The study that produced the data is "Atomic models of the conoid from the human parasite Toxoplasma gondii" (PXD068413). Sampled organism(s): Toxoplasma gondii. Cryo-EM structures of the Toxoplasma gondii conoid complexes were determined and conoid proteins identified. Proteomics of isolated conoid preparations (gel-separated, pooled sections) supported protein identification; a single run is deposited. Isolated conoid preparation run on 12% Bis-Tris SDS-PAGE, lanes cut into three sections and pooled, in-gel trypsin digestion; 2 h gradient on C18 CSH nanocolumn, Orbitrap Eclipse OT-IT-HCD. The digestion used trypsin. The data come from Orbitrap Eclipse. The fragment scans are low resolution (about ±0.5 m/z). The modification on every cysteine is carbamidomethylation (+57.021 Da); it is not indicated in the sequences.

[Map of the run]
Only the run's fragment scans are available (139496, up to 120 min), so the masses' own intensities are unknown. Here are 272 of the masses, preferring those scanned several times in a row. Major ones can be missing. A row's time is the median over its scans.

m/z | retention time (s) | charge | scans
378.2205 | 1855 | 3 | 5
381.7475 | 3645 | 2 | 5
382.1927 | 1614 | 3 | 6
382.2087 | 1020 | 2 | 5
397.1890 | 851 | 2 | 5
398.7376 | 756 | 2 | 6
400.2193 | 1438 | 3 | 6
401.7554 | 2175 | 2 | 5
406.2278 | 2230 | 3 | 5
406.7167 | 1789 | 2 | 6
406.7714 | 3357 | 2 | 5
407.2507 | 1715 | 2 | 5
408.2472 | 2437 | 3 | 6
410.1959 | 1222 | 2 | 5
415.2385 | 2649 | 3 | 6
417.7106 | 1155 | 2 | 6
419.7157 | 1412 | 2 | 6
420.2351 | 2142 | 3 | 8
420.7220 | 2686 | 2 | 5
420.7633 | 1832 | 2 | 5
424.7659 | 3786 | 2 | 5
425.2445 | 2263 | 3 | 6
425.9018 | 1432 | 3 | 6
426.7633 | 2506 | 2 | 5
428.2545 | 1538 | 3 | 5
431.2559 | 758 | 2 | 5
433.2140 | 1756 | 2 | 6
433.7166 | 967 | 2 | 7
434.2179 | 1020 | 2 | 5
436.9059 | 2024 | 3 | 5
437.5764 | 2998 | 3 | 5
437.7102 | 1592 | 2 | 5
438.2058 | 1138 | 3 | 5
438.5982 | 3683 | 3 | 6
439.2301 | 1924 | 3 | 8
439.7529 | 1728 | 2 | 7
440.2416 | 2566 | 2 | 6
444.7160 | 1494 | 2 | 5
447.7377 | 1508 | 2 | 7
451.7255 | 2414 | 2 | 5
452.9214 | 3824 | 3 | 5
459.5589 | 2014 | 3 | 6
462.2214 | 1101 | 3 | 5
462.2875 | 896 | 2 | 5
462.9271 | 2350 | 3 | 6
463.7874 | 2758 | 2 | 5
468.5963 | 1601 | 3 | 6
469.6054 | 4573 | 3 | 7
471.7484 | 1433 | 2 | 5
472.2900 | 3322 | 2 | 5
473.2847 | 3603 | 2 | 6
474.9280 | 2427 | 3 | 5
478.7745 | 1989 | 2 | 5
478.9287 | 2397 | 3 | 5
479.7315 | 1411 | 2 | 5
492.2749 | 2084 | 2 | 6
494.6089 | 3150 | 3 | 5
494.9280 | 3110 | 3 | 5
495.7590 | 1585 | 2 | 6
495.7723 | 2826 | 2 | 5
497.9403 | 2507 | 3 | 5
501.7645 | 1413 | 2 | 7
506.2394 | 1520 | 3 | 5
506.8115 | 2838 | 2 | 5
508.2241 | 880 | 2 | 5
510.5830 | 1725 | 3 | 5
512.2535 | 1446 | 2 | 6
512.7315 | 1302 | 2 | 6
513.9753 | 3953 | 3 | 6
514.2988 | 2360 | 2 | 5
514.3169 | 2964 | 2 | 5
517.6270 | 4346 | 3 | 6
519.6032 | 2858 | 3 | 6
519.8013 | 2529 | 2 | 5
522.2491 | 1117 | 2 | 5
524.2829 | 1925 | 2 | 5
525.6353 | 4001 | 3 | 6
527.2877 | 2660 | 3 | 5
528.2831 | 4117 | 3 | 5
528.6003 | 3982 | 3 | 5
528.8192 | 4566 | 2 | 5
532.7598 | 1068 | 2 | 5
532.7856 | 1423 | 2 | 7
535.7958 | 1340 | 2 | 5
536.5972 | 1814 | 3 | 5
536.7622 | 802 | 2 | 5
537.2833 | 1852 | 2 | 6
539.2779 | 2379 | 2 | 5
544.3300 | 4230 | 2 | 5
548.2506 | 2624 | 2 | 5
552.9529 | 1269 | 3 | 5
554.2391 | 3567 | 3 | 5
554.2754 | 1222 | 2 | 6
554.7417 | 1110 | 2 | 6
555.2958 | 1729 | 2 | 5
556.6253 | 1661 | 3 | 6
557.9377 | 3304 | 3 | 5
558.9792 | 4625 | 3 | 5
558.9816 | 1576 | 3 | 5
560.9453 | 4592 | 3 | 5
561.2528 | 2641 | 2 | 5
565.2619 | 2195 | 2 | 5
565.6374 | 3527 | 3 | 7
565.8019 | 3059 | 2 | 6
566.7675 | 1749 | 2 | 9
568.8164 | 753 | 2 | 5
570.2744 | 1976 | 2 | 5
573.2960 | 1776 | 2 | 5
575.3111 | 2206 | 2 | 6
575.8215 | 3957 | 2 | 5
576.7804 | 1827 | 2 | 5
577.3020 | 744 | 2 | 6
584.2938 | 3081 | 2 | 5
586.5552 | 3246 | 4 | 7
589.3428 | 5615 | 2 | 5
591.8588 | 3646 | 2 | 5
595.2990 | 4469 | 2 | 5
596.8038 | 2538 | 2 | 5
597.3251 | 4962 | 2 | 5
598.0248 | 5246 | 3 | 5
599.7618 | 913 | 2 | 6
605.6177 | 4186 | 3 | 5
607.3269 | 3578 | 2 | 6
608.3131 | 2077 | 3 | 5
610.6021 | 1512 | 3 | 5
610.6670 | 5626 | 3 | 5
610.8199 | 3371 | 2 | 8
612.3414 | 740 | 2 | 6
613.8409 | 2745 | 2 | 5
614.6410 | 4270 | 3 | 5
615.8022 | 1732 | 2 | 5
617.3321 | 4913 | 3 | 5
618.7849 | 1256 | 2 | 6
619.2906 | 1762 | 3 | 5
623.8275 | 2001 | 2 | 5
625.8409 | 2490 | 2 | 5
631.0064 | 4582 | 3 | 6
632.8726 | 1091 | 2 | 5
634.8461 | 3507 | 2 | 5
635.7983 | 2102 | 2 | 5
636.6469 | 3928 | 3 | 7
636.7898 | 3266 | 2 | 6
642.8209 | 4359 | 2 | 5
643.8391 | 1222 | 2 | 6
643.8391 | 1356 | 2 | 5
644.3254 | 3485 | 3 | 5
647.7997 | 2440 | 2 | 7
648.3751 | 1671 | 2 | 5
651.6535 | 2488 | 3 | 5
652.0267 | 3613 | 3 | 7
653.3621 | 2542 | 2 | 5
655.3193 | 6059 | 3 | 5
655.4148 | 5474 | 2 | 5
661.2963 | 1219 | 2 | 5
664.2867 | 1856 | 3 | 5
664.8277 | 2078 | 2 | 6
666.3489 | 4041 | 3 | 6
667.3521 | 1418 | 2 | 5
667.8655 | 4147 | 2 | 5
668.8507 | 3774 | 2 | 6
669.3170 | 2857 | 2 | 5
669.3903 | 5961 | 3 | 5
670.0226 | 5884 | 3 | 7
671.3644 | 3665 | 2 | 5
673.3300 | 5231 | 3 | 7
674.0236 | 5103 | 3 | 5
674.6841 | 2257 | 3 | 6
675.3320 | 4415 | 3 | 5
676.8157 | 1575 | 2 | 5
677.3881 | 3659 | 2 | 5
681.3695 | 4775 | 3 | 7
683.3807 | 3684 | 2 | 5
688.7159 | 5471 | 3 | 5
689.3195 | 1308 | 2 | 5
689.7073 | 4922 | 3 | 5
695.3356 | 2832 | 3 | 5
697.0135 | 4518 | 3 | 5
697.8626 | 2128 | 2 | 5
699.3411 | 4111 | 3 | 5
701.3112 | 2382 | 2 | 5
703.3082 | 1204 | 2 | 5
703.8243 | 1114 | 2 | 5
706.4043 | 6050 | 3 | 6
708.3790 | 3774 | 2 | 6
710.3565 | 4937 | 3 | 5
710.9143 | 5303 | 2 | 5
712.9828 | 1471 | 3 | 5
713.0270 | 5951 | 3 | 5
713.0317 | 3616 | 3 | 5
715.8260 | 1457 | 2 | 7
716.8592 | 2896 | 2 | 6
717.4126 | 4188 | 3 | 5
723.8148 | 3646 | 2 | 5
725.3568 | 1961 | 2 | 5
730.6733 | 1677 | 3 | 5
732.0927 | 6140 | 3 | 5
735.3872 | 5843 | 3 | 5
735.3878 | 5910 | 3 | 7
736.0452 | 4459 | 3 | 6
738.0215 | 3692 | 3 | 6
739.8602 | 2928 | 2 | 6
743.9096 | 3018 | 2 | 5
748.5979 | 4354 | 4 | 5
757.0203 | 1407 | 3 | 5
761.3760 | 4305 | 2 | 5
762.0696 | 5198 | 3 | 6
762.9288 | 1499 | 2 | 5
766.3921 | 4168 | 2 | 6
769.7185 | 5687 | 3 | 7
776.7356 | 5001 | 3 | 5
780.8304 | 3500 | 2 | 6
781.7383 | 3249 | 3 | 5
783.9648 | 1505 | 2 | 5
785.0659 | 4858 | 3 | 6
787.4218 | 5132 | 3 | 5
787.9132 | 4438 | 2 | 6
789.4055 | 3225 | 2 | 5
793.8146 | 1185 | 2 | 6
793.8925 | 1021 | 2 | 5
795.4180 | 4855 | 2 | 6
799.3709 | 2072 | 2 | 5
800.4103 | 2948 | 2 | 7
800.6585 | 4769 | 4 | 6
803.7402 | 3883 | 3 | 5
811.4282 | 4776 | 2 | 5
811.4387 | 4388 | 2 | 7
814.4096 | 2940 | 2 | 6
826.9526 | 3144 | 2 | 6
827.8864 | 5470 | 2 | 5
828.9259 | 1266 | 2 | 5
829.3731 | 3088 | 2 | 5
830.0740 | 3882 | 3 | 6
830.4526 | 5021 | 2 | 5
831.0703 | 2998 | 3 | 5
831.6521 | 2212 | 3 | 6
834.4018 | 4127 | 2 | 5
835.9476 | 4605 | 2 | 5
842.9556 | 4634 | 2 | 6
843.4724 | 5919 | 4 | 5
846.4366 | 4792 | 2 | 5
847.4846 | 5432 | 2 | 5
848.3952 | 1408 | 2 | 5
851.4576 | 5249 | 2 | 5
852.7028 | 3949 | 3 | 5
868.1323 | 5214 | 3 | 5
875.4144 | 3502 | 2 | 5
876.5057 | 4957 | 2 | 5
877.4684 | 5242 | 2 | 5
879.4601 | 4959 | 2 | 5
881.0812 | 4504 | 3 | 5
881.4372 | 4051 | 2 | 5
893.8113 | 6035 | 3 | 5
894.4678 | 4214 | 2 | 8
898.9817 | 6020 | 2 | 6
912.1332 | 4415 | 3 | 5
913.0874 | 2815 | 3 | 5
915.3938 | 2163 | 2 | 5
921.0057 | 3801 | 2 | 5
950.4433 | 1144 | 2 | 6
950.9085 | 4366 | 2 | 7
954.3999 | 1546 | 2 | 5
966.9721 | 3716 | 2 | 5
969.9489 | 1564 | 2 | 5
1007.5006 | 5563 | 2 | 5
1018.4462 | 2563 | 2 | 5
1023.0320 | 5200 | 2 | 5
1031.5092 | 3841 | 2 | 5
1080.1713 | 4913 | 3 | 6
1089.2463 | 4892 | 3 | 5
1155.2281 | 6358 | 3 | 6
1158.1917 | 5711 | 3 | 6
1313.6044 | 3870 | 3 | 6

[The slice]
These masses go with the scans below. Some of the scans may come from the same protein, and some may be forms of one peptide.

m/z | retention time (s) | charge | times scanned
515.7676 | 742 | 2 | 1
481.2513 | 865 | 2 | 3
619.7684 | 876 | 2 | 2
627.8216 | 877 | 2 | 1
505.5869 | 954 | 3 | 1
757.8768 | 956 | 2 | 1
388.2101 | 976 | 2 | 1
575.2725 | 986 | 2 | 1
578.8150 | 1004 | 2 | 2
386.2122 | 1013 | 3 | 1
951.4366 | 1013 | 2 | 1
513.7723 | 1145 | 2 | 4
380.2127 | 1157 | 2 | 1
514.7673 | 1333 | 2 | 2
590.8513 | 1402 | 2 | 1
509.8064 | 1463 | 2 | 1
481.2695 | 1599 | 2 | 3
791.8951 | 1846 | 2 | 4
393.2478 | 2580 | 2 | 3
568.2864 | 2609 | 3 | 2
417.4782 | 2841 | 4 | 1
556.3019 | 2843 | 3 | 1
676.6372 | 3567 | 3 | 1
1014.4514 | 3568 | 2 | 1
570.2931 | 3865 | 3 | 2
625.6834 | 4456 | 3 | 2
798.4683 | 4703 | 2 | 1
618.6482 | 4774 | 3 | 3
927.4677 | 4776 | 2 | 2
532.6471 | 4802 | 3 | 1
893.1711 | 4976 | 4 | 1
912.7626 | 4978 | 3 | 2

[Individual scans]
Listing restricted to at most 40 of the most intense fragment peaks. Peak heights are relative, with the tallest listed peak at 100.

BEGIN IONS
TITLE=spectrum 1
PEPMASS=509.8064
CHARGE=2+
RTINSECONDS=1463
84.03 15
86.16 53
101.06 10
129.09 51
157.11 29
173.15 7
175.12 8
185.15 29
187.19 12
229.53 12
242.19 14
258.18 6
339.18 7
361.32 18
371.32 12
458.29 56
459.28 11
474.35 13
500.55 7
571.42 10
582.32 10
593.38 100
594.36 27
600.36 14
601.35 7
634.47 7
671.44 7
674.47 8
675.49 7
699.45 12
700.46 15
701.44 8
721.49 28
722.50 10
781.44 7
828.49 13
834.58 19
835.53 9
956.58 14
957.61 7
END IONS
Best hit: ALIKPSSFR (confidence 99%)
Fragment annotation: 86.16 is Imm-L/I | 157.11 is a2 or y1-H2O | 175.12 is y1 | 185.15 is b2 | 361.32 is y6^2+ | 474.35 is y8^2+ | 593.38 is y5 | 594.36 is y5 13C | 721.49 is y6 | 722.50 is y6 13C | 834.58 is y7 | 835.53 is y7 13C

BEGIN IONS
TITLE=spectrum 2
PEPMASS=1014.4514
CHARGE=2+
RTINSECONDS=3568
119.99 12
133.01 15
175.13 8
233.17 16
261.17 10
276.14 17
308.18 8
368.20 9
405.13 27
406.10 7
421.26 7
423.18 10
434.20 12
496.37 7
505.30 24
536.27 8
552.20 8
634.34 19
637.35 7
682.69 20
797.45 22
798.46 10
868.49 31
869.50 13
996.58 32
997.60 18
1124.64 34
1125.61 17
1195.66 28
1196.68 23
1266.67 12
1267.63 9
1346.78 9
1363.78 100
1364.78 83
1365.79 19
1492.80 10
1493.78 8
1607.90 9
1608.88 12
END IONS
Best hit: LFCDEPAAQQAYEACVR (confidence 99%)
Fragment annotation: 175.13 is y1 | 233.17 is a2 | 261.17 is b2 | 421.26 is b3 | 434.20 is y3 | 505.30 is y4 | 536.27 is b4 | 634.34 is y5 | 637.35 is a5 | 682.69 is y12^2+ | 797.45 is y6 | 798.46 is y6 13C | 868.49 is y7 | 869.50 is y7 13C | 996.58 is y8 | 997.60 is y8 13C | 1124.64 is y9 | 1125.61 is y9 13C | 1195.66 is y10 | 1196.68 is y10 13C | 1266.67 is y11 | 1267.63 is y11 13C | 1346.78 is y12-NH3 | 1363.78 is y12 | 1364.78 is y12 13C | 1492.80 is y13 | 1493.78 is y13 13C | 1607.90 is y14 | 1608.88 is y14 13C

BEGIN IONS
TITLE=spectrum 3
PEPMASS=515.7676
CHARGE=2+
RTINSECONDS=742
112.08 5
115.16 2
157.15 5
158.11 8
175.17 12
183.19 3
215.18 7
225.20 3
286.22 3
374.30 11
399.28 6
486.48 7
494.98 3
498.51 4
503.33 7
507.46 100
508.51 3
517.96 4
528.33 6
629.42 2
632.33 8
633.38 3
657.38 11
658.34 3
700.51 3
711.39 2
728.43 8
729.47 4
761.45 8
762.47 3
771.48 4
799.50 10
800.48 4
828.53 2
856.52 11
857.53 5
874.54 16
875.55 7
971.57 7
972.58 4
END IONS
Best hit: RLEEEAAGR (confidence 99%)
Fragment annotation: 157.15 is y1-H2O | 158.11 is y1-NH3 | 175.17 is y1 | 215.18 is y2-NH3 | 286.22 is y3-NH3 | 374.30 is y4 | 399.28 is b3 | 503.33 is y5 | 528.33 is b4 | 629.42 is a5 | 632.33 is y6 | 633.38 is y6 13C | 657.38 is b5 | 658.34 is b5 13C | 700.51 is a6 | 711.39 is b6-NH3 | 728.43 is b6 | 729.47 is b6 13C | 761.45 is y7 | 762.47 is y7 13C | 771.48 is a7 | 799.50 is b7 | 800.48 is b7 13C | 828.53 is a8 | 856.52 is b8 | 874.54 is y8 | 875.55 is y8 13C

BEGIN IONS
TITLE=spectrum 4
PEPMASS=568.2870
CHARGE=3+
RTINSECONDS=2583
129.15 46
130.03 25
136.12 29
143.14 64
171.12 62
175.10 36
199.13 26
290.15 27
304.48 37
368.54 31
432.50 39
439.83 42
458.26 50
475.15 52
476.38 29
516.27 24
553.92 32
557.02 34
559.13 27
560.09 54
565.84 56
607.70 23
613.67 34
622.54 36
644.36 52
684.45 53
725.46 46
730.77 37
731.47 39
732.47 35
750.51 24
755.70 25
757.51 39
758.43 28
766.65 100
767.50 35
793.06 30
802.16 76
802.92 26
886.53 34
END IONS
Best hit: VAASETEKELGEPWR as its M+1 isotope (confidence 99%)
Fragment annotation: 143.14 is a2 | 171.12 is b2 | 175.10 is y1 | 458.26 is y3 or b5 | 644.36 is y5 | 730.77 is y12^2+ | 755.70 is b14-H2O^2+ | 757.51 is y6 | 766.65 is y13^2+ | 802.16 is y14^2+ | 886.53 is y7

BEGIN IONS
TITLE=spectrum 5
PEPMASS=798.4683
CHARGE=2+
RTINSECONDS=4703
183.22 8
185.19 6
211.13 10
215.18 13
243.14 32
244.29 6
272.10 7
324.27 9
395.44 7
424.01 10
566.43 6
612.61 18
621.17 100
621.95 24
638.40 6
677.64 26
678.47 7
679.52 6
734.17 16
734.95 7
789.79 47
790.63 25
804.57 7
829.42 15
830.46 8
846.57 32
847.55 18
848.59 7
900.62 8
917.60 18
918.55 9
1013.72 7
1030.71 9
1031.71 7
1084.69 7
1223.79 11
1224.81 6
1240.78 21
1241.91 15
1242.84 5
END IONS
Best hit: ELLPLLAPSFSRPR (confidence 99%)
Fragment annotation: 215.18 is a2 | 243.14 is b2 | 424.01 is y7^2+ | 566.43 is b5 | 621.17 is y11^2+ | 677.64 is y12^2+ | 679.52 is b6 | 734.17 is y13^2+ | 789.79 is prec-H2O^2+ | 846.57 is y7 | 900.62 is y8-NH3 | 917.60 is y8 | 918.55 is y8 13C | 1013.72 is y9-NH3 | 1030.71 is y9 | 1031.71 is y9 13C | 1223.79 is y11-NH3 | 1224.81 is y11-NH3 13C | 1240.78 is y11 | 1241.91 is y11 13C

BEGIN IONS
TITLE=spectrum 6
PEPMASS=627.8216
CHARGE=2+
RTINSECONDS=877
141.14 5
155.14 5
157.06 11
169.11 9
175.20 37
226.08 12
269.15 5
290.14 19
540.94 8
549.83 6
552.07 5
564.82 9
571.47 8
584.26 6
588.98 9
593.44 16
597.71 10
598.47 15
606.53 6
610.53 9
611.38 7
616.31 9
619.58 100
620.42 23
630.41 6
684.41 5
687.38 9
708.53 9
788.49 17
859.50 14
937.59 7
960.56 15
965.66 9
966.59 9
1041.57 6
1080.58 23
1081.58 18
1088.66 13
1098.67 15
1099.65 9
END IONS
Best hit: RGPLFHQEDR (confidence 99%)
Fragment annotation: 175.20 is y1 | 290.14 is y2 | 540.94 is b9^2+ or y9-H2O^2+ | 549.83 is y9^2+ | 571.47 is b5 | 684.41 is y5 | 708.53 is b6 | 937.59 is a8 | 965.66 is b8 | 1041.57 is y8 | 1080.58 is b9 | 1098.67 is y9 | 1099.65 is y9 13C

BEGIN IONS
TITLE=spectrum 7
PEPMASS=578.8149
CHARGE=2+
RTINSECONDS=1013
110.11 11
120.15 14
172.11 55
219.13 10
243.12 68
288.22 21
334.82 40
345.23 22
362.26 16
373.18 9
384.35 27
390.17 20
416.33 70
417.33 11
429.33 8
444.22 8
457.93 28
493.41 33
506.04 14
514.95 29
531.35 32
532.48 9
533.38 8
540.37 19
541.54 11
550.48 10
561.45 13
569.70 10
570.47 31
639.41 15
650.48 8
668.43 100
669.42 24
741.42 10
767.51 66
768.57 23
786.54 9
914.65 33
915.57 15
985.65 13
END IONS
Best hit: GNAFVHDLRK (confidence 99%)
Fragment annotation: 110.11 is Imm-H | 120.15 is Imm-F | 172.11 is b2 | 243.12 is b3 | 334.82 is y5^2+ | 362.26 is a4 | 373.18 is b4-NH3 | 384.35 is y6^2+ | 390.17 is b4 | 416.33 is y3 | 417.33 is y3 13C | 457.93 is y7^2+ | 493.41 is y8^2+ | 506.04 is b9^2+ | 531.35 is y4 | 532.48 is y4 13C | 550.48 is y9^2+ | 569.70 is prec-H2O^2+ | 650.48 is y5-H2O | 668.43 is y5 | 669.42 is y5 13C | 741.42 is b7 | 767.51 is y6 | 768.57 is y6 13C | 914.65 is y7 | 915.57 is y7 13C | 985.65 is y8

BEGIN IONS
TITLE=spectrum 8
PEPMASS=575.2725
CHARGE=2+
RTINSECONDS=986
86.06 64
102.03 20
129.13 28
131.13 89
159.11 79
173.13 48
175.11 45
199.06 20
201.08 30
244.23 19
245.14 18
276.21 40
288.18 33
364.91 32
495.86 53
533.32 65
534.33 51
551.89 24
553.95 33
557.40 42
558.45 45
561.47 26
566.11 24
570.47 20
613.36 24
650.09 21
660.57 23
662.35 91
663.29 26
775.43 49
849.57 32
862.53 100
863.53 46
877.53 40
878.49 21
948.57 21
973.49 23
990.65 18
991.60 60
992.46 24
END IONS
Best hit: SAESLEQETR (confidence 99%)
Fragment annotation: 86.06 is Imm-L/I | 131.13 is a2 | 159.11 is b2 | 175.11 is y1 | 276.21 is y2 | 288.18 is b3 | 533.32 is y4 | 566.11 is prec-H2O^2+ | 662.35 is y5 | 663.29 is y5 13C | 775.43 is y6 | 862.53 is y7 | 863.53 is y7 13C | 973.49 is y8-H2O | 991.60 is y8 | 992.46 is y8 13C

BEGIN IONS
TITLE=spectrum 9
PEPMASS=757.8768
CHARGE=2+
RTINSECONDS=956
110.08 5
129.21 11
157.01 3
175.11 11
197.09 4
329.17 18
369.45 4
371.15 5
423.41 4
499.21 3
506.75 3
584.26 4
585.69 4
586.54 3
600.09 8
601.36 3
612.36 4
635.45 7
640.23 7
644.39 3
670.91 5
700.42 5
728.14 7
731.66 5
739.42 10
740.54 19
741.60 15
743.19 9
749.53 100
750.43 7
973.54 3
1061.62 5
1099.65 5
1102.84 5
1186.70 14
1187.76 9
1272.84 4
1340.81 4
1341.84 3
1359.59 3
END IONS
Best hit: RGDSSPLQGYHAAR (confidence 99%)
Fragment annotation: 110.08 is Imm-H | 129.21 is a1 | 175.11 is y1 | 197.09 is b2-NH3 | 329.17 is b3 | 506.75 is y9^2+ | 600.09 is b11^2+ or b6 | 635.45 is b12^2+ | 1061.62 is b10 | 1099.65 is y10 | 1186.70 is y11 | 1187.76 is y11 13C

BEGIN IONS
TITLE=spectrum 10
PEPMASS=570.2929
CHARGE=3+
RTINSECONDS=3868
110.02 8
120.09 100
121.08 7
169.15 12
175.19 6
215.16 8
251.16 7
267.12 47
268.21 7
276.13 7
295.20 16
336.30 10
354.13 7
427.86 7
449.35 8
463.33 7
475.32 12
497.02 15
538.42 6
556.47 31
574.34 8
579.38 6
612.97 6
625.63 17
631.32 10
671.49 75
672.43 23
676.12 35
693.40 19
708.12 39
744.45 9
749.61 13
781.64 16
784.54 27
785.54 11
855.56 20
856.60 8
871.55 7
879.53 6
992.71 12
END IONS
Best hit: FFFQM(+15.99)HALPVNSVR (confidence 99%)
Fragment annotation: 110.02 is Imm-H | 120.09 is Imm-F | 175.19 is y1 | 267.12 is a2 | 295.20 is b2 | 336.30 is y6^2+ | 427.86 is b6^2+ | 463.33 is b7^2+ | 475.32 is y4 | 497.02 is y9^2+ | 574.34 is y5 | 671.49 is y6 | 672.43 is y6 13C | 708.12 is y12^2+ | 781.64 is y13^2+ | 784.54 is y7 | 785.54 is y7 13C | 855.56 is y8 | 856.60 is y8 13C | 992.71 is y9

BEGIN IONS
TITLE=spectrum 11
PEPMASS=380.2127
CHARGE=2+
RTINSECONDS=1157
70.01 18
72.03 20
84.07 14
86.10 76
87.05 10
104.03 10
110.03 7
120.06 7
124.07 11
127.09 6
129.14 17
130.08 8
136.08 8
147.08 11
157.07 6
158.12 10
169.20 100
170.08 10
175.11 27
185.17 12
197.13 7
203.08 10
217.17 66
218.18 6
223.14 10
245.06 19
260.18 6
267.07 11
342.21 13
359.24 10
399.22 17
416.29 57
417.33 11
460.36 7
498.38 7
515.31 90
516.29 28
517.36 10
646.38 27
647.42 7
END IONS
Best hit: LMVGPSR (confidence 99%)
Fragment annotation: 70.01 is Imm-P | 72.03 is Imm-V | 104.03 is Imm-M | 157.07 is y1-H2O | 158.12 is y1-NH3 | 175.11 is y1 | 217.17 is a2 | 245.06 is b2 | 342.21 is y3-NH3 | 359.24 is y3 | 399.22 is y4-NH3 | 416.29 is y4 | 417.33 is y4 13C | 515.31 is y5 | 516.29 is y5 13C | 646.38 is y6 | 647.42 is y6 13C

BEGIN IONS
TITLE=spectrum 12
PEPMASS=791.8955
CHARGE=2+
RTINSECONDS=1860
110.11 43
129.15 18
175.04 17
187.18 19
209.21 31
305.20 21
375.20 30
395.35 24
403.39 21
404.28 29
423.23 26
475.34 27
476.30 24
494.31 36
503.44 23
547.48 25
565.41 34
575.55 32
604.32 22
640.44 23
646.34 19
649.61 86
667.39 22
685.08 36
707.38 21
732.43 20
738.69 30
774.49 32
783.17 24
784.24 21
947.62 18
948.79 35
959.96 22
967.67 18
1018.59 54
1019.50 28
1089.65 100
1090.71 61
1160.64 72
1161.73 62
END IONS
Best hit: TLAHAAAETLGGDEAR (confidence 99%)
Fragment annotation: 110.11 is Imm-H | 187.18 is a2 | 375.20 is y3 | 395.35 is a4 | 423.23 is b4 | 494.31 is b5 | 565.41 is b6 | 604.32 is y6 | 640.44 is y13-H2O^2+ | 649.61 is y13^2+ | 685.08 is y14^2+ | 732.43 is y15-H2O^2+ | 783.17 is prec-H2O^2+ | 947.62 is y9 | 1018.59 is y10 | 1019.50 is y10 13C | 1089.65 is y11 | 1090.71 is y11 13C | 1160.64 is y12 | 1161.73 is y12 13C

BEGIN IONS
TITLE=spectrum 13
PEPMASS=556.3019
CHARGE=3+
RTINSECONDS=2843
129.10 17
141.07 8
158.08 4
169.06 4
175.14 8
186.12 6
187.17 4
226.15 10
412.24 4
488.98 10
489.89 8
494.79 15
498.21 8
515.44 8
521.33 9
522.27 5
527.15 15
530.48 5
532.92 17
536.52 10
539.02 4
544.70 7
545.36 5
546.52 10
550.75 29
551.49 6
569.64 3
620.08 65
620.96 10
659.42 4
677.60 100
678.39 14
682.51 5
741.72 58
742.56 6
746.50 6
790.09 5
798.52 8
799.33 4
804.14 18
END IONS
Best hit: ANKDFLYREELLR (confidence 99%)
Fragment annotation: 169.06 is b2-NH3 | 175.14 is y1 | 186.12 is b2 | 412.24 is b4-NH3 | 494.79 is y11^3+ | 530.48 is y4 | 532.92 is y12^3+ | 546.52 is y8^2+ | 550.75 is prec-H2O^3+ | 620.08 is y9^2+ | 659.42 is y5 | 677.60 is y10^2+ | 741.72 is y11^2+ | 798.52 is y12^2+

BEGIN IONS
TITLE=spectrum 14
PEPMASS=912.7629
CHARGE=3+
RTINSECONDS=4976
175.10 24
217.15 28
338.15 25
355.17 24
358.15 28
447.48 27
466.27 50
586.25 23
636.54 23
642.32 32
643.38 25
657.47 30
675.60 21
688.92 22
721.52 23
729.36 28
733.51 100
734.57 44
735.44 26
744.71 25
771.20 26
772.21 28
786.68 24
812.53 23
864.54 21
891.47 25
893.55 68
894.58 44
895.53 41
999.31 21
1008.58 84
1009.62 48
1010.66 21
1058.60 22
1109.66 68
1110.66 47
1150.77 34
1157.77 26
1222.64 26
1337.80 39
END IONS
Best hit: TDAPQESTVEVELDLTDCPAVQYR (confidence 99%)
Fragment annotation: 175.10 is y1 | 217.15 is b2 | 338.15 is y2 | 447.48 is y7^2+ | 466.27 is y3 | 636.54 is y5 | 642.32 is b6 | 729.36 is b7 | 733.51 is y6 | 734.57 is y6 13C | 812.53 is b8-H2O | 893.55 is y7 | 894.58 is y7 13C | 1008.58 is y8 | 1009.62 is y8 13C | 1058.60 is b10 | 1109.66 is y9 | 1110.66 is y9 13C | 1157.77 is b11 | 1222.64 is y10 | 1337.80 is y11

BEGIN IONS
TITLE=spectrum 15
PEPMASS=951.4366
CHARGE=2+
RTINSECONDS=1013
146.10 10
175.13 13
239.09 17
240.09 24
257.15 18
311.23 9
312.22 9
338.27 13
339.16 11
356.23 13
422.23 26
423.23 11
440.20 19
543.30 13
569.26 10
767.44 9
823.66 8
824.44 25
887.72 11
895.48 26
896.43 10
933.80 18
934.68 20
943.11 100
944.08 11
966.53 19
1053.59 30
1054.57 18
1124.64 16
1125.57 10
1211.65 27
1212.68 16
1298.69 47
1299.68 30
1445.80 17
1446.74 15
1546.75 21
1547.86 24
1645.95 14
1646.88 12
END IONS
Best hit: QQVTFSSASAAGSHCAHR (confidence 99%)
Fragment annotation: 175.13 is y1 | 239.09 is b2-H2O | 240.09 is b2-NH3 | 257.15 is b2 | 338.27 is b3-H2O | 356.23 is b3 | 440.20 is b4-NH3 | 543.30 is y4 | 767.44 is y6 | 823.66 is y16^2+ | 824.44 is y7 | 887.72 is y17^2+ | 895.48 is y8 | 896.43 is y8 13C | 966.53 is y9 | 1053.59 is y10 | 1054.57 is y10 13C | 1124.64 is y11 | 1125.57 is y11 13C | 1211.65 is y12 | 1212.68 is y12 13C | 1298.69 is y13 | 1299.68 is y13 13C | 1445.80 is y14 | 1446.74 is y14 13C | 1546.75 is y15 | 1547.86 is y15 13C | 1645.95 is y16 | 1646.88 is y16 13C

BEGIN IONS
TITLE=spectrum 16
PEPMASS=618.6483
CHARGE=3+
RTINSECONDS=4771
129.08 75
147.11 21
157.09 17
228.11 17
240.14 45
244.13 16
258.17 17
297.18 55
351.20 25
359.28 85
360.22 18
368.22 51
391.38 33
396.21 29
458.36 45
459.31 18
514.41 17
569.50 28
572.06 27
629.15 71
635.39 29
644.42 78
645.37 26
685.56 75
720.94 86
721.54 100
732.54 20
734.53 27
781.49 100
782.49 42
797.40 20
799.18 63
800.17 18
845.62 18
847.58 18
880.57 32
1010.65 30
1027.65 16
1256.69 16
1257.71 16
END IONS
Best hit: EQGVALNDFVHWVPSR (confidence 99%)
Fragment annotation: 157.09 is y1-H2O | 240.14 is b2-H2O | 244.13 is y2-H2O | 258.17 is b2 | 297.18 is b3-H2O | 359.28 is y3 | 360.22 is y3 13C | 391.38 is y6^2+ | 396.21 is b4-H2O | 458.36 is y4 | 459.31 is y4 13C | 514.41 is y8^2+ | 572.06 is y9^2+ | 629.15 is y10^2+ | 644.42 is y5 | 645.37 is y5 13C | 685.56 is y11^2+ | 720.94 is y12^2+ | 781.49 is y6 | 782.49 is y6 13C | 799.18 is y14^2+ | 880.57 is y7 | 1027.65 is y8 | 1256.69 is y10 | 1257.71 is y10 13C

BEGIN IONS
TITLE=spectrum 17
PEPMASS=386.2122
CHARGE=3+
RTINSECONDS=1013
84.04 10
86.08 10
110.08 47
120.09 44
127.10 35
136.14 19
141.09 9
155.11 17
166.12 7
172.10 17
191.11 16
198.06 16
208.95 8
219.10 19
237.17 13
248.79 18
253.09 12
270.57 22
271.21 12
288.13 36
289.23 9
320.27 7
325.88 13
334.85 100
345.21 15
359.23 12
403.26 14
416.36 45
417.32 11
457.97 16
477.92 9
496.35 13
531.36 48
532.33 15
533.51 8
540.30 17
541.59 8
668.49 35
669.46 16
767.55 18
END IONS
Same neutral mass as scan 7, in a different charge state and at about the same time. Shared peaks include that scan's b2, y3, y4, y5, y5^2+, y6 and y7^2+.
Best hit: GNAFVHDLRK (confidence 99%)
Fragment annotation: 86.08 is Imm-L/I | 110.08 is Imm-H | 120.09 is Imm-F | 155.11 is b2-NH3 | 172.10 is b2 | 208.95 is y3^2+ | 325.88 is y5-H2O^2+ | 334.85 is y5^2+ | 416.36 is y3 | 417.32 is y3 13C | 457.97 is y7^2+ | 531.36 is y4 | 532.33 is y4 13C | 668.49 is y5 | 669.46 is y5 13C | 767.55 is y6

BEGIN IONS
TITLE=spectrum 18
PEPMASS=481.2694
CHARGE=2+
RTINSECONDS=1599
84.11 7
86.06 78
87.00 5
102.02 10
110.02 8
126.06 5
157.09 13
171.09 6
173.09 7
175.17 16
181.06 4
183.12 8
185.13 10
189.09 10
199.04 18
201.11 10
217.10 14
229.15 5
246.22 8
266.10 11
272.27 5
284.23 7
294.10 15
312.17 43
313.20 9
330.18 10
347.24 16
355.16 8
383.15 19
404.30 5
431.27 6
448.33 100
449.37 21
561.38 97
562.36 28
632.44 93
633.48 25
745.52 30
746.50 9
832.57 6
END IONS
Best hit: ESLAITTAR (confidence 99%)
Fragment annotation: 86.06 is Imm-L/I | 102.02 is a1 | 157.09 is y1-H2O | 175.17 is y1 | 189.09 is a2 | 199.04 is b2-H2O | 217.10 is b2 | 229.15 is y2-NH3 | 246.22 is y2 | 272.27 is y5-H2O^2+ | 312.17 is b3-H2O | 330.18 is b3 | 347.24 is y3 | 383.15 is b4-H2O | 431.27 is y4-NH3 | 448.33 is y4 | 449.37 is y4 13C | 561.38 is y5 | 562.36 is y5 13C | 632.44 is y6 | 633.48 is y6 13C | 745.52 is y7 | 746.50 is y7 13C | 832.57 is y8

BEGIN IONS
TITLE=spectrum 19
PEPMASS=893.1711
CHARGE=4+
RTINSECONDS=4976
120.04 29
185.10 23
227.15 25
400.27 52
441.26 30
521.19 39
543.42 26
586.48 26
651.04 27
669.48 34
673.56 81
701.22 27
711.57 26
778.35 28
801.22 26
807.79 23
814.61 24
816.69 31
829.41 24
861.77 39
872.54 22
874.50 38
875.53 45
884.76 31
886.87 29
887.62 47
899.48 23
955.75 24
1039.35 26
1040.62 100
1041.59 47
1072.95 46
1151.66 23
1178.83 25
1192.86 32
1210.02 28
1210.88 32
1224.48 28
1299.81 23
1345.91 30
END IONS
Best hit: GDAPVSPVSYPPLSGVCTPEASTASTPELDADPQR as its M+1 isotope (confidence 60%); else something else (confidence 40%)
Fragment annotation: 400.27 is y3 | 521.19 is y9^2+ | 586.48 is y5 | 701.22 is y6 or y13^2+ | 814.61 is y7 | 1040.62 is y9 | 1072.95 is y20^2+ | 1299.81 is y12

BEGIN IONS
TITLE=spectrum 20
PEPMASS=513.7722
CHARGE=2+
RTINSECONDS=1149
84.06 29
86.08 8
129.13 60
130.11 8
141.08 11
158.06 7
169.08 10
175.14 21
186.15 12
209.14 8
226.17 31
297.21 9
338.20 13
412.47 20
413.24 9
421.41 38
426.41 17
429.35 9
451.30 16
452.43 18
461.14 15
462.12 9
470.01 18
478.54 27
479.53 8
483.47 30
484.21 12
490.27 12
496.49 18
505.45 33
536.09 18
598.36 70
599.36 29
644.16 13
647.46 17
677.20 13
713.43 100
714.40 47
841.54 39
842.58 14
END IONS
Compared with scan 13, this peptide measures about 640.35 Da lighter. Shared peaks include scan 13's b2 and y1. Shifted by that mass, divided by the ion's charge: that scan's y11^2+ to 421.41 (y6^2+ here), y12^2+ to 478.54 (y7^2+ here).
Best hit: ANKDFLYR (confidence 99%)
Fragment annotation: 86.08 is Imm-L/I | 169.08 is b2-NH3 | 175.14 is y1 | 186.15 is b2 | 297.21 is b3-NH3 | 338.20 is y2 | 421.41 is y6^2+ | 429.35 is b4 | 451.30 is y3 | 478.54 is y7^2+ | 598.36 is y4 | 599.36 is y4 13C | 713.43 is y5 | 714.40 is y5 13C | 841.54 is y6 | 842.58 is y6 13C

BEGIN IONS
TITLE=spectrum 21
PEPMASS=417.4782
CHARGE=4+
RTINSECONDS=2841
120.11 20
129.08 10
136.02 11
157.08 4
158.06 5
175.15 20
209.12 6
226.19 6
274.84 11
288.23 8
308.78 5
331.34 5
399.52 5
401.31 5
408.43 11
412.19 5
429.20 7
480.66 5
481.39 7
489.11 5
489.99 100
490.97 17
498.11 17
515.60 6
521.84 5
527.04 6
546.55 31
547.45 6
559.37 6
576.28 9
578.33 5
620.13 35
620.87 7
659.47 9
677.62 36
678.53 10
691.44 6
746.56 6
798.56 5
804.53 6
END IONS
The same neutral mass as scan 13, at another charge and at about the same time. The peaks in common include scan 13's y1, y5, y8^2+, y9^2+ and y10^2+.
Best hit: ANKDFLYREELLR (confidence 99%)
Fragment annotation: 120.11 is Imm-F | 136.02 is Imm-Y | 157.08 is y1-H2O | 175.15 is y1 | 288.23 is y2 | 401.31 is y3 | 408.43 is y6^2+ | 412.19 is b4-NH3 | 429.20 is b4 | 489.99 is y7^2+ | 546.55 is y8^2+ | 559.37 is b5-NH3 | 576.28 is b5 | 620.13 is y9^2+ | 659.47 is y5 | 677.62 is y10^2+

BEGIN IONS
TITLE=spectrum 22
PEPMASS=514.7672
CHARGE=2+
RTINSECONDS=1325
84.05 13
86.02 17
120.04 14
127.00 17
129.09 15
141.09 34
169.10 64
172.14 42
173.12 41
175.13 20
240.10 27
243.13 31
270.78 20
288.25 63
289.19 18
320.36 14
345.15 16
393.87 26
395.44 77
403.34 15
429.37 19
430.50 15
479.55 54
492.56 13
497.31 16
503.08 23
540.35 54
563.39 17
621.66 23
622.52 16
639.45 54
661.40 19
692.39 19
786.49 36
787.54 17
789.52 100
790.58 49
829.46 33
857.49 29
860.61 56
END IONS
Compared with scan 17, this peptide measures about 128.09 Da lighter. The peaks in common include scan 17's b2. Shifted by that mass, divided by the ion's charge: that scan's y3 to 288.25 (y2 here), y4 to 403.34 (y3 here), y5 to 540.35 (y4 here), y5^2+ to 270.78 (y4^2+ here), y6 to 639.45 (y5 here).
Best hit: GNAFVHDLR (confidence 99%)
Fragment annotation: 86.02 is Imm-L/I | 120.04 is Imm-F | 172.14 is b2 | 175.13 is y1 | 243.13 is b3 | 270.78 is y4^2+ | 288.25 is y2 | 320.36 is y5^2+ | 393.87 is y6^2+ | 403.34 is y3 | 429.37 is y7^2+ | 540.35 is y4 | 639.45 is y5 | 786.49 is y6 | 787.54 is y6 13C | 857.49 is y7

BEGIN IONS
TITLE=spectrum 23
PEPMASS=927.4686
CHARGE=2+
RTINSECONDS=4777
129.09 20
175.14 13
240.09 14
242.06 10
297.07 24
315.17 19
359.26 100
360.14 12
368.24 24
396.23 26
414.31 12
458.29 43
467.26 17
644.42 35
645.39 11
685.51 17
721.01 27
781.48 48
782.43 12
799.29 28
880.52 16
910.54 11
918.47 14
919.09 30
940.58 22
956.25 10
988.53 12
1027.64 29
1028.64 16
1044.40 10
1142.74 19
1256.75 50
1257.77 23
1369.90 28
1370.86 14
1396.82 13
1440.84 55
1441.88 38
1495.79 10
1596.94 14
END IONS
Same neutral mass as scan 16, in a different charge state and at about the same time. The peaks in common include scan 16's y5, y6, y7, y8, y10, y11^2+, y12^2+ and y14^2+.
Best hit: EQGVALNDFVHWVPSR (confidence 99%)
Fragment annotation: 175.14 is y1 | 240.09 is b2-H2O | 297.07 is b3-H2O | 315.17 is b3 | 359.26 is y3 | 360.14 is y3 13C | 396.23 is b4-H2O | 414.31 is b4 | 458.29 is y4 | 467.26 is b5-H2O | 644.42 is y5 | 645.39 is y5 13C | 685.51 is y11^2+ | 721.01 is y12^2+ | 781.48 is y6 | 782.43 is y6 13C | 799.29 is y14^2+ | 880.52 is y7 | 918.47 is prec-H2O^2+ | 1027.64 is y8 | 1028.64 is y8 13C | 1142.74 is y9 | 1256.75 is y10 | 1257.77 is y10 13C | 1369.90 is y11 | 1370.86 is y11 13C | 1396.82 is b12 | 1440.84 is y12 | 1441.88 is y12 13C | 1495.79 is b13 | 1596.94 is y14

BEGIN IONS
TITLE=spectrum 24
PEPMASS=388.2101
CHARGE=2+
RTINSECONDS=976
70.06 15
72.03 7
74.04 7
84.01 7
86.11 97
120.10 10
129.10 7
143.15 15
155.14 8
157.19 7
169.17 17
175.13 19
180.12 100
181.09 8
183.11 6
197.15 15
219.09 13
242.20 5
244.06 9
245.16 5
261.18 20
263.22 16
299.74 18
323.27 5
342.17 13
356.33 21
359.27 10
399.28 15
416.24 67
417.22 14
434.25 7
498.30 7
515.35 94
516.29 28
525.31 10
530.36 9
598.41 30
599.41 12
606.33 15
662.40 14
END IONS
Relative to scan 11, this peptide measures about 15.99 Da heavier. Shared peaks include that scan's y1, y3, y4 and y5. Shifted by that mass: that scan's b2 to 261.18, y6 to 662.40.
Best hit: LM(+15.99)VGPSR (confidence 99%)
Fragment annotation: 70.06 is Imm-P | 72.03 is Imm-V | 157.19 is y1-H2O | 175.13 is y1 | 261.18 is b2 | 342.17 is y3-NH3 or b3-H2O | 359.27 is y3 | 399.28 is b4-H2O or y4-NH3 | 416.24 is y4 | 498.30 is y5-NH3 | 515.35 is y5 | 516.29 is y5 13C | 662.40 is y6

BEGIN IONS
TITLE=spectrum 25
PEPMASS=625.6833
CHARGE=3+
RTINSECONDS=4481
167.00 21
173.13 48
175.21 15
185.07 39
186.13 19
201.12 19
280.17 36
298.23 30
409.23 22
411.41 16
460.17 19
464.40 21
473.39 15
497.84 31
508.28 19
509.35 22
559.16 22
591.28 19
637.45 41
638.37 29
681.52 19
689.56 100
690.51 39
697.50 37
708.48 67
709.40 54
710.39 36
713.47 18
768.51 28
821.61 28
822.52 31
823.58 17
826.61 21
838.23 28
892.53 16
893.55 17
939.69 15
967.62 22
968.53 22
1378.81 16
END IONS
Best hit: SLPSLPSLLAQAPHGTSAK (confidence 90%)
Fragment annotation: 173.13 is a2 | 280.17 is b3-H2O | 298.23 is b3 | 460.17 is y14^3+ | 497.84 is y15^3+ | 559.16 is y17^3+ | 689.56 is y14^2+ | 697.50 is y7 | 768.51 is y8 | 838.23 is y17^2+ | 967.62 is y10

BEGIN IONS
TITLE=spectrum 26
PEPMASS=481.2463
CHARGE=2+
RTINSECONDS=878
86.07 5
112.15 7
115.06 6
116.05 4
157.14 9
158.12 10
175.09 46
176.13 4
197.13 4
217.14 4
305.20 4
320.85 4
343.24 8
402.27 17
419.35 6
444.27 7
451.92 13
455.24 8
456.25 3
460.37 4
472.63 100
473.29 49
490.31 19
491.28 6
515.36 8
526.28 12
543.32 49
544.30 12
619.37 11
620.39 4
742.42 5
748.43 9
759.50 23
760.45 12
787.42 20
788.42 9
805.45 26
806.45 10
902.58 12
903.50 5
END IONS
Best hit: RGEEAPFR (confidence 99%)
Fragment annotation: 157.14 is y1-H2O | 158.12 is y1-NH3 | 175.09 is y1 | 197.13 is b2-NH3 | 305.20 is y2-NH3 | 320.85 is b6^2+ | 343.24 is b3 | 402.27 is y3-NH3 | 419.35 is y3 | 444.27 is a4 | 455.24 is b4-NH3 | 472.63 is prec-H2O^2+ | 490.31 is y4 | 491.28 is y4 13C | 515.36 is a5 | 526.28 is b5-NH3 | 543.32 is b5 | 544.30 is b5 13C | 619.37 is y5 | 620.39 is y5 13C | 748.43 is y6 | 787.42 is b7 | 805.45 is y7 | 806.45 is y7 13C

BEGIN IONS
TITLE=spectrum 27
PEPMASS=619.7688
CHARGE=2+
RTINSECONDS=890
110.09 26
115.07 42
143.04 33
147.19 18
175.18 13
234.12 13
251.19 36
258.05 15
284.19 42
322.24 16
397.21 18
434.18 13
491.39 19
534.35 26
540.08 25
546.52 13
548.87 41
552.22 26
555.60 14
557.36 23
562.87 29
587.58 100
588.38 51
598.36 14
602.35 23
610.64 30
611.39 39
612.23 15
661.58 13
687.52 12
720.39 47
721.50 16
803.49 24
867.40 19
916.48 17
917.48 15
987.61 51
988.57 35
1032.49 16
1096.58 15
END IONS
Best hit: AADNM(+15.99)YCLHK (confidence 99%)
Fragment annotation: 110.09 is Imm-H | 115.07 is a2 | 143.04 is b2 | 147.19 is y1 | 258.05 is b3 | 284.19 is y2 | 397.21 is y3 | 434.18 is y6^2+ | 491.39 is y7^2+ | 548.87 is y8^2+ | 557.36 is y4 | 610.64 is prec-H2O^2+ | 720.39 is y5 | 721.50 is y5 13C | 867.40 is y6 | 1096.58 is y8

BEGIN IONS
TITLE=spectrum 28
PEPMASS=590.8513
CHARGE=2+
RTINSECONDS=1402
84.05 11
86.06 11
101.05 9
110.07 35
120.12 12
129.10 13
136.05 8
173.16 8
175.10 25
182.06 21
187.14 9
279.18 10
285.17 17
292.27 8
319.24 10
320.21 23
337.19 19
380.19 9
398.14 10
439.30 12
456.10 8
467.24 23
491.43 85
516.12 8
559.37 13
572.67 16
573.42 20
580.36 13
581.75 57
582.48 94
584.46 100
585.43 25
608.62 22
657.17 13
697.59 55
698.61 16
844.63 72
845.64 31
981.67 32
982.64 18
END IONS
Best hit: QAHFLPALKR (confidence 99%)
Fragment annotation: 86.06 is Imm-L/I | 101.05 is a1 | 110.07 is Imm-H | 120.12 is Imm-F | 175.10 is y1 | 182.06 is b2-H2O | 285.17 is y2-H2O | 319.24 is b3-H2O | 320.21 is b3-NH3 | 337.19 is b3 | 467.24 is b4-NH3 | 491.43 is y8^2+ | 580.36 is b5-NH3 | 581.75 is prec-H2O^2+ | 584.46 is y5 | 585.43 is y5 13C | 697.59 is y6 | 698.61 is y6 13C | 844.63 is y7 | 845.64 is y7 13C | 981.67 is y8 | 982.64 is y8 13C

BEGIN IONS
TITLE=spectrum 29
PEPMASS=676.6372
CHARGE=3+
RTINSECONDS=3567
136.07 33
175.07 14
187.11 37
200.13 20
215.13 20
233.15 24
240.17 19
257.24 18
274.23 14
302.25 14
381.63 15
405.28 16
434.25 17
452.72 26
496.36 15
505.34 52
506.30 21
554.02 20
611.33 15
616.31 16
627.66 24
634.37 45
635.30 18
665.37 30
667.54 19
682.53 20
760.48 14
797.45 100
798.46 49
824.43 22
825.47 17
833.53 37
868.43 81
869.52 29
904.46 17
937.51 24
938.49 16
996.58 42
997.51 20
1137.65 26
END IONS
Same neutral mass as scan 2, at another charge and at about the same time. Shared peaks include that scan's y1, y3, y4, y5, y6, y7, y8 and y12^2+.
Best hit: LFCDEPAAQQAYEACVR (confidence 99%)
Fragment annotation: 136.07 is Imm-Y | 175.07 is y1 | 233.15 is a2 | 257.24 is y2-NH3 | 274.23 is y2 | 434.25 is y3 | 452.72 is b8^2+ | 505.34 is y4 | 506.30 is y4 13C | 554.02 is y9-H2O^2+ | 616.31 is b11^2+ or y5-H2O | 634.37 is y5 | 635.30 is y5 13C | 665.37 is b5 | 682.53 is y12^2+ | 797.45 is y6 | 798.46 is y6 13C | 833.53 is b7 | 868.43 is y7 | 869.52 is y7 13C | 904.46 is b8 | 996.58 is y8 | 997.51 is y8 13C

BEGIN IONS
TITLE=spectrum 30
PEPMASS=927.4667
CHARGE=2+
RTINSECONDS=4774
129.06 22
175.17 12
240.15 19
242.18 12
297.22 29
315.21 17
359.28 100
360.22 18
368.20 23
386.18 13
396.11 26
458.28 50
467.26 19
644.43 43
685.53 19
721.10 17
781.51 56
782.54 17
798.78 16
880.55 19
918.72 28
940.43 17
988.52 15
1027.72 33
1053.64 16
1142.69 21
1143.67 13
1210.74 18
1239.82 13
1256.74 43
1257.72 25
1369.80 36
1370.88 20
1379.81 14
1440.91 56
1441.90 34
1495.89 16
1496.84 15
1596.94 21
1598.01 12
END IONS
Same precursor as scan 23 and at about the same time. Recurring here: scan 23's y8, y9, y10, y11, y11^2+, y12, y12^2+ and y14.
Best hit: EQGVALNDFVHWVPSR (confidence 99%)
Fragment annotation: 175.17 is y1 | 240.15 is b2-H2O | 297.22 is b3-H2O | 315.21 is b3 | 359.28 is y3 | 360.22 is y3 13C | 458.28 is y4 | 467.26 is b5-H2O | 644.43 is y5 | 685.53 is y11^2+ | 721.10 is y12^2+ | 781.51 is y6 | 782.54 is y6 13C | 880.55 is y7 | 918.72 is prec-H2O^2+ | 1027.72 is y8 | 1142.69 is y9 | 1143.67 is y9 13C | 1210.74 is b11 | 1256.74 is y10 | 1257.72 is y10 13C | 1369.80 is y11 | 1370.88 is y11 13C | 1379.81 is b12-NH3 | 1440.91 is y12 | 1441.90 is y12 13C | 1495.89 is b13 | 1496.84 is b13 13C | 1596.94 is y14 | 1598.01 is y14 13C

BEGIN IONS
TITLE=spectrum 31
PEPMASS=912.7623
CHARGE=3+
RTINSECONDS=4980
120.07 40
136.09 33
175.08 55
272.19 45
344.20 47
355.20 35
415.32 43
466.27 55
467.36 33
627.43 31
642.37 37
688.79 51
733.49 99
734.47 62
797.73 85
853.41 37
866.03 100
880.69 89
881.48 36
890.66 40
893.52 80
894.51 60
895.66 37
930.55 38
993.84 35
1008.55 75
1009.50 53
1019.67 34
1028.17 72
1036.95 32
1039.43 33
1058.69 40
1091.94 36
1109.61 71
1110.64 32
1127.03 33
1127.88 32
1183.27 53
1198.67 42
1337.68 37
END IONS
The same precursor as scan 14 and at about the same time. Shared peaks include that scan's b10, y1, y3, y6, y7, y8, y9 and y11.
Best hit: TDAPQESTVEVELDLTDCPAVQYR (confidence 90%)
Fragment annotation: 136.09 is Imm-Y | 175.08 is y1 | 466.27 is y3 | 642.37 is b6 | 733.49 is y6 | 893.52 is y7 | 1008.55 is y8 | 1009.50 is y8 13C | 1058.69 is b10 | 1109.61 is y9 | 1110.64 is y9 13C | 1337.68 is y11

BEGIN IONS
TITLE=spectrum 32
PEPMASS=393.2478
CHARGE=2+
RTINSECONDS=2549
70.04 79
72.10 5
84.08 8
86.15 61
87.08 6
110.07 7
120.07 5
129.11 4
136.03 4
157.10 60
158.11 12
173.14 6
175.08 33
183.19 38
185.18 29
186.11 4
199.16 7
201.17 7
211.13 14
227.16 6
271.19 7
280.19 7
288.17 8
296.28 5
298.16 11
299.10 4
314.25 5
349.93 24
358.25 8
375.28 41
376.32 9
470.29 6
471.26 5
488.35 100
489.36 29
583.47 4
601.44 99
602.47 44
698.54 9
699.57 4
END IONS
Best hit: SPLLSLR (confidence 98%)
Fragment annotation: 70.04 is Imm-P | 86.15 is Imm-L/I | 157.10 is a2 | 175.08 is y1 | 185.18 is b2 | 271.19 is y2-NH3 | 280.19 is b3-H2O | 288.17 is y2 | 298.16 is b3 | 349.93 is y6^2+ | 358.25 is y3-NH3 | 375.28 is y3 | 376.32 is y3 13C | 488.35 is y4 | 489.36 is y4 13C | 601.44 is y5 | 602.47 is y5 13C | 698.54 is y6 | 699.57 is y6 13C

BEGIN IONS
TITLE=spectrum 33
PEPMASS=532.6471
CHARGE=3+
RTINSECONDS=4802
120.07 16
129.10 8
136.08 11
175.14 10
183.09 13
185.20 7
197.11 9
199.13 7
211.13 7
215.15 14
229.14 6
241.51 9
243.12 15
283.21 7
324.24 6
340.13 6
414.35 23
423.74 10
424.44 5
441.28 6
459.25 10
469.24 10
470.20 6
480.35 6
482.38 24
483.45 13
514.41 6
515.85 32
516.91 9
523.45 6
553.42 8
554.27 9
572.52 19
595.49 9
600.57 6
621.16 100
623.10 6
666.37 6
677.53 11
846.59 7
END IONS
Same neutral mass as scan 5, in a different charge state, but 2 min later. The peaks in common include scan 5's b2, y7, y7^2+, y11^2+ and y12^2+.
Best hit: ELLPLLAPSFSRPR (confidence 99%)
Fragment annotation: 120.07 is Imm-F | 175.14 is y1 | 215.15 is a2 | 243.12 is b2 | 414.35 is y11^3+ | 423.74 is y7^2+ | 515.85 is y9^2+ | 572.52 is y10^2+ | 621.16 is y11^2+ | 677.53 is y12^2+ | 846.59 is y7

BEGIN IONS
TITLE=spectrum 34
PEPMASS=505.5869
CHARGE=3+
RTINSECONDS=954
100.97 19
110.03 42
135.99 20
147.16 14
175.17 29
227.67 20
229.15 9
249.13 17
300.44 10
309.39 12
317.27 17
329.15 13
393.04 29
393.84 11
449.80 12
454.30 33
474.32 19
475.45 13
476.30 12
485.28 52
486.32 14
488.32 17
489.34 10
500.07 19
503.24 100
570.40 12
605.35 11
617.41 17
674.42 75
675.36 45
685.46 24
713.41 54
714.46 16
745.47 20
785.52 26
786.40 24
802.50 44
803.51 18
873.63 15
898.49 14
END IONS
Best hit: RGDSSPLQGYHAAR (confidence 99%)
Fragment annotation: 110.03 is Imm-H | 135.99 is Imm-Y | 175.17 is y1 | 227.67 is y4^2+ | 229.15 is y2-NH3 | 309.39 is y5^2+ | 317.27 is y3 | 329.15 is b3 | 449.80 is b9^2+ | 454.30 is y4 | 485.28 is b5-H2O | 486.32 is b5-H2O 13C | 503.24 is b5 | 617.41 is y5 | 674.42 is y6 | 713.41 is b7 | 714.46 is b7 13C | 802.50 is y7 | 803.51 is y7 13C | 898.49 is b9

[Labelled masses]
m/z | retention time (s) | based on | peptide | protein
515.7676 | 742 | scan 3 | RLEEEAAGR | NADPH--hemoprotein reductase (A0A7J6JSU4)
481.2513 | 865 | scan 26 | RGEEAPFR | NADPH--hemoprotein reductase (A0A7J6JSU4)
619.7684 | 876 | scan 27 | AADNM(+15.99)YCLHK | NADPH--hemoprotein reductase (A0A7J6JSU4)
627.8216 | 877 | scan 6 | RGPLFHQEDR | NADPH--hemoprotein reductase (A0A7J6JSU4)
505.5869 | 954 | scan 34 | RGDSSPLQGYHAAR | NADPH--hemoprotein reductase (A0A7J6JSU4)
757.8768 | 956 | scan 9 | RGDSSPLQGYHAAR | NADPH--hemoprotein reductase (A0A7J6JSU4)
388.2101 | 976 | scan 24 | LM(+15.99)VGPSR | NADPH--hemoprotein reductase (A0A7J6JSU4)
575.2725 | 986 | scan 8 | SAESLEQETR | NADPH--hemoprotein reductase (A0A7J6JSU4)
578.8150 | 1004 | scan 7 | GNAFVHDLRK | NADPH--hemoprotein reductase (A0A7J6JSU4)
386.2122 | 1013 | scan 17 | GNAFVHDLRK | NADPH--hemoprotein reductase (A0A7J6JSU4)
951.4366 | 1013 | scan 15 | QQVTFSSASAAGSHCAHR | NADPH--hemoprotein reductase (A0A7J6JSU4)
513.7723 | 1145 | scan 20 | ANKDFLYR | NADPH--hemoprotein reductase (A0A7J6JSU4)
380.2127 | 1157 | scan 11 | LMVGPSR | NADPH--hemoprotein reductase (A0A7J6JSU4)
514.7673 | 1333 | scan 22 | GNAFVHDLR | NADPH--hemoprotein reductase (A0A7J6JSU4)
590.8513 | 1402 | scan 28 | QAHFLPALKR | NADPH--hemoprotein reductase (A0A7J6JSU4)
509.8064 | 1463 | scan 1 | ALIKPSSFR | NADPH--hemoprotein reductase (A0A7J6JSU4)
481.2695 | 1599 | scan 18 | ESLAITTAR | NADPH--hemoprotein reductase (A0A7J6JSU4)
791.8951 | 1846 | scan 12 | TLAHAAAETLGGDEAR | NADPH--hemoprotein reductase (A0A7J6JSU4)
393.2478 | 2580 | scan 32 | SPLLSLR | NADPH--hemoprotein reductase (A0A7J6JSU4)
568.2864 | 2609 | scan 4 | VAASETEKELGEPWR as its M+1 isotope | NADPH--hemoprotein reductase (A0A7J6JSU4)
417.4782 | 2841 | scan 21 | ANKDFLYREELLR | NADPH--hemoprotein reductase (A0A7J6JSU4)
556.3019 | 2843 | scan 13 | ANKDFLYREELLR | NADPH--hemoprotein reductase (A0A7J6JSU4)
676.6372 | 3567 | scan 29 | LFCDEPAAQQAYEACVR | NADPH--hemoprotein reductase (A0A7J6JSU4)
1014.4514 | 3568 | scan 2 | LFCDEPAAQQAYEACVR | NADPH--hemoprotein reductase (A0A7J6JSU4)
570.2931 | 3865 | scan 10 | FFFQM(+15.99)HALPVNSVR | NADPH--hemoprotein reductase (A0A7J6JSU4)
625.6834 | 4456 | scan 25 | SLPSLPSLLAQAPHGTSAK | NADPH--hemoprotein reductase (A0A7J6JSU4)
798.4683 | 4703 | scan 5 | ELLPLLAPSFSRPR | NADPH--hemoprotein reductase (A0A7J6JSU4)
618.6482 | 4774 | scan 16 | EQGVALNDFVHWVPSR | NADPH--hemoprotein reductase (A0A7J6JSU4)
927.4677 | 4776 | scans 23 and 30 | EQGVALNDFVHWVPSR | NADPH--hemoprotein reductase (A0A7J6JSU4)
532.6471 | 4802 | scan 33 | ELLPLLAPSFSRPR | NADPH--hemoprotein reductase (A0A7J6JSU4)
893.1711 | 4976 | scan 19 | GDAPVSPVSYPPLSGVCTPEASTASTPELDADPQR as its M+1 isotope (uncertain) | NADPH--hemoprotein reductase (A0A7J6JSU4), if the peptide is right
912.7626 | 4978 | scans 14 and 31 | TDAPQESTVEVELDLTDCPAVQYR | NADPH--hemoprotein reductase (A0A7J6JSU4)

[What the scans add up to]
- Scans 1, 2, 3, 4, 5, 6, 7, 8, 9, 10, 11, 12, 13, 14, 15, 16, 17, 18, 20, 21, 22, 23, 24, 25, 26, 27, 28, 29, 30, 31, 32, 33 and 34: 24 peptides of NADPH--hemoprotein reductase (TGRH88_058030, A0A7J6JSU4). These scans cover residues 243-252, 307-330, 369-383, 392-400, 404-436, 440-506, 523-538, 610-647, 715-723, 743-752, 774-782, 829-841 and 914-939 of its 949 residues. Scan 19 may belong here too.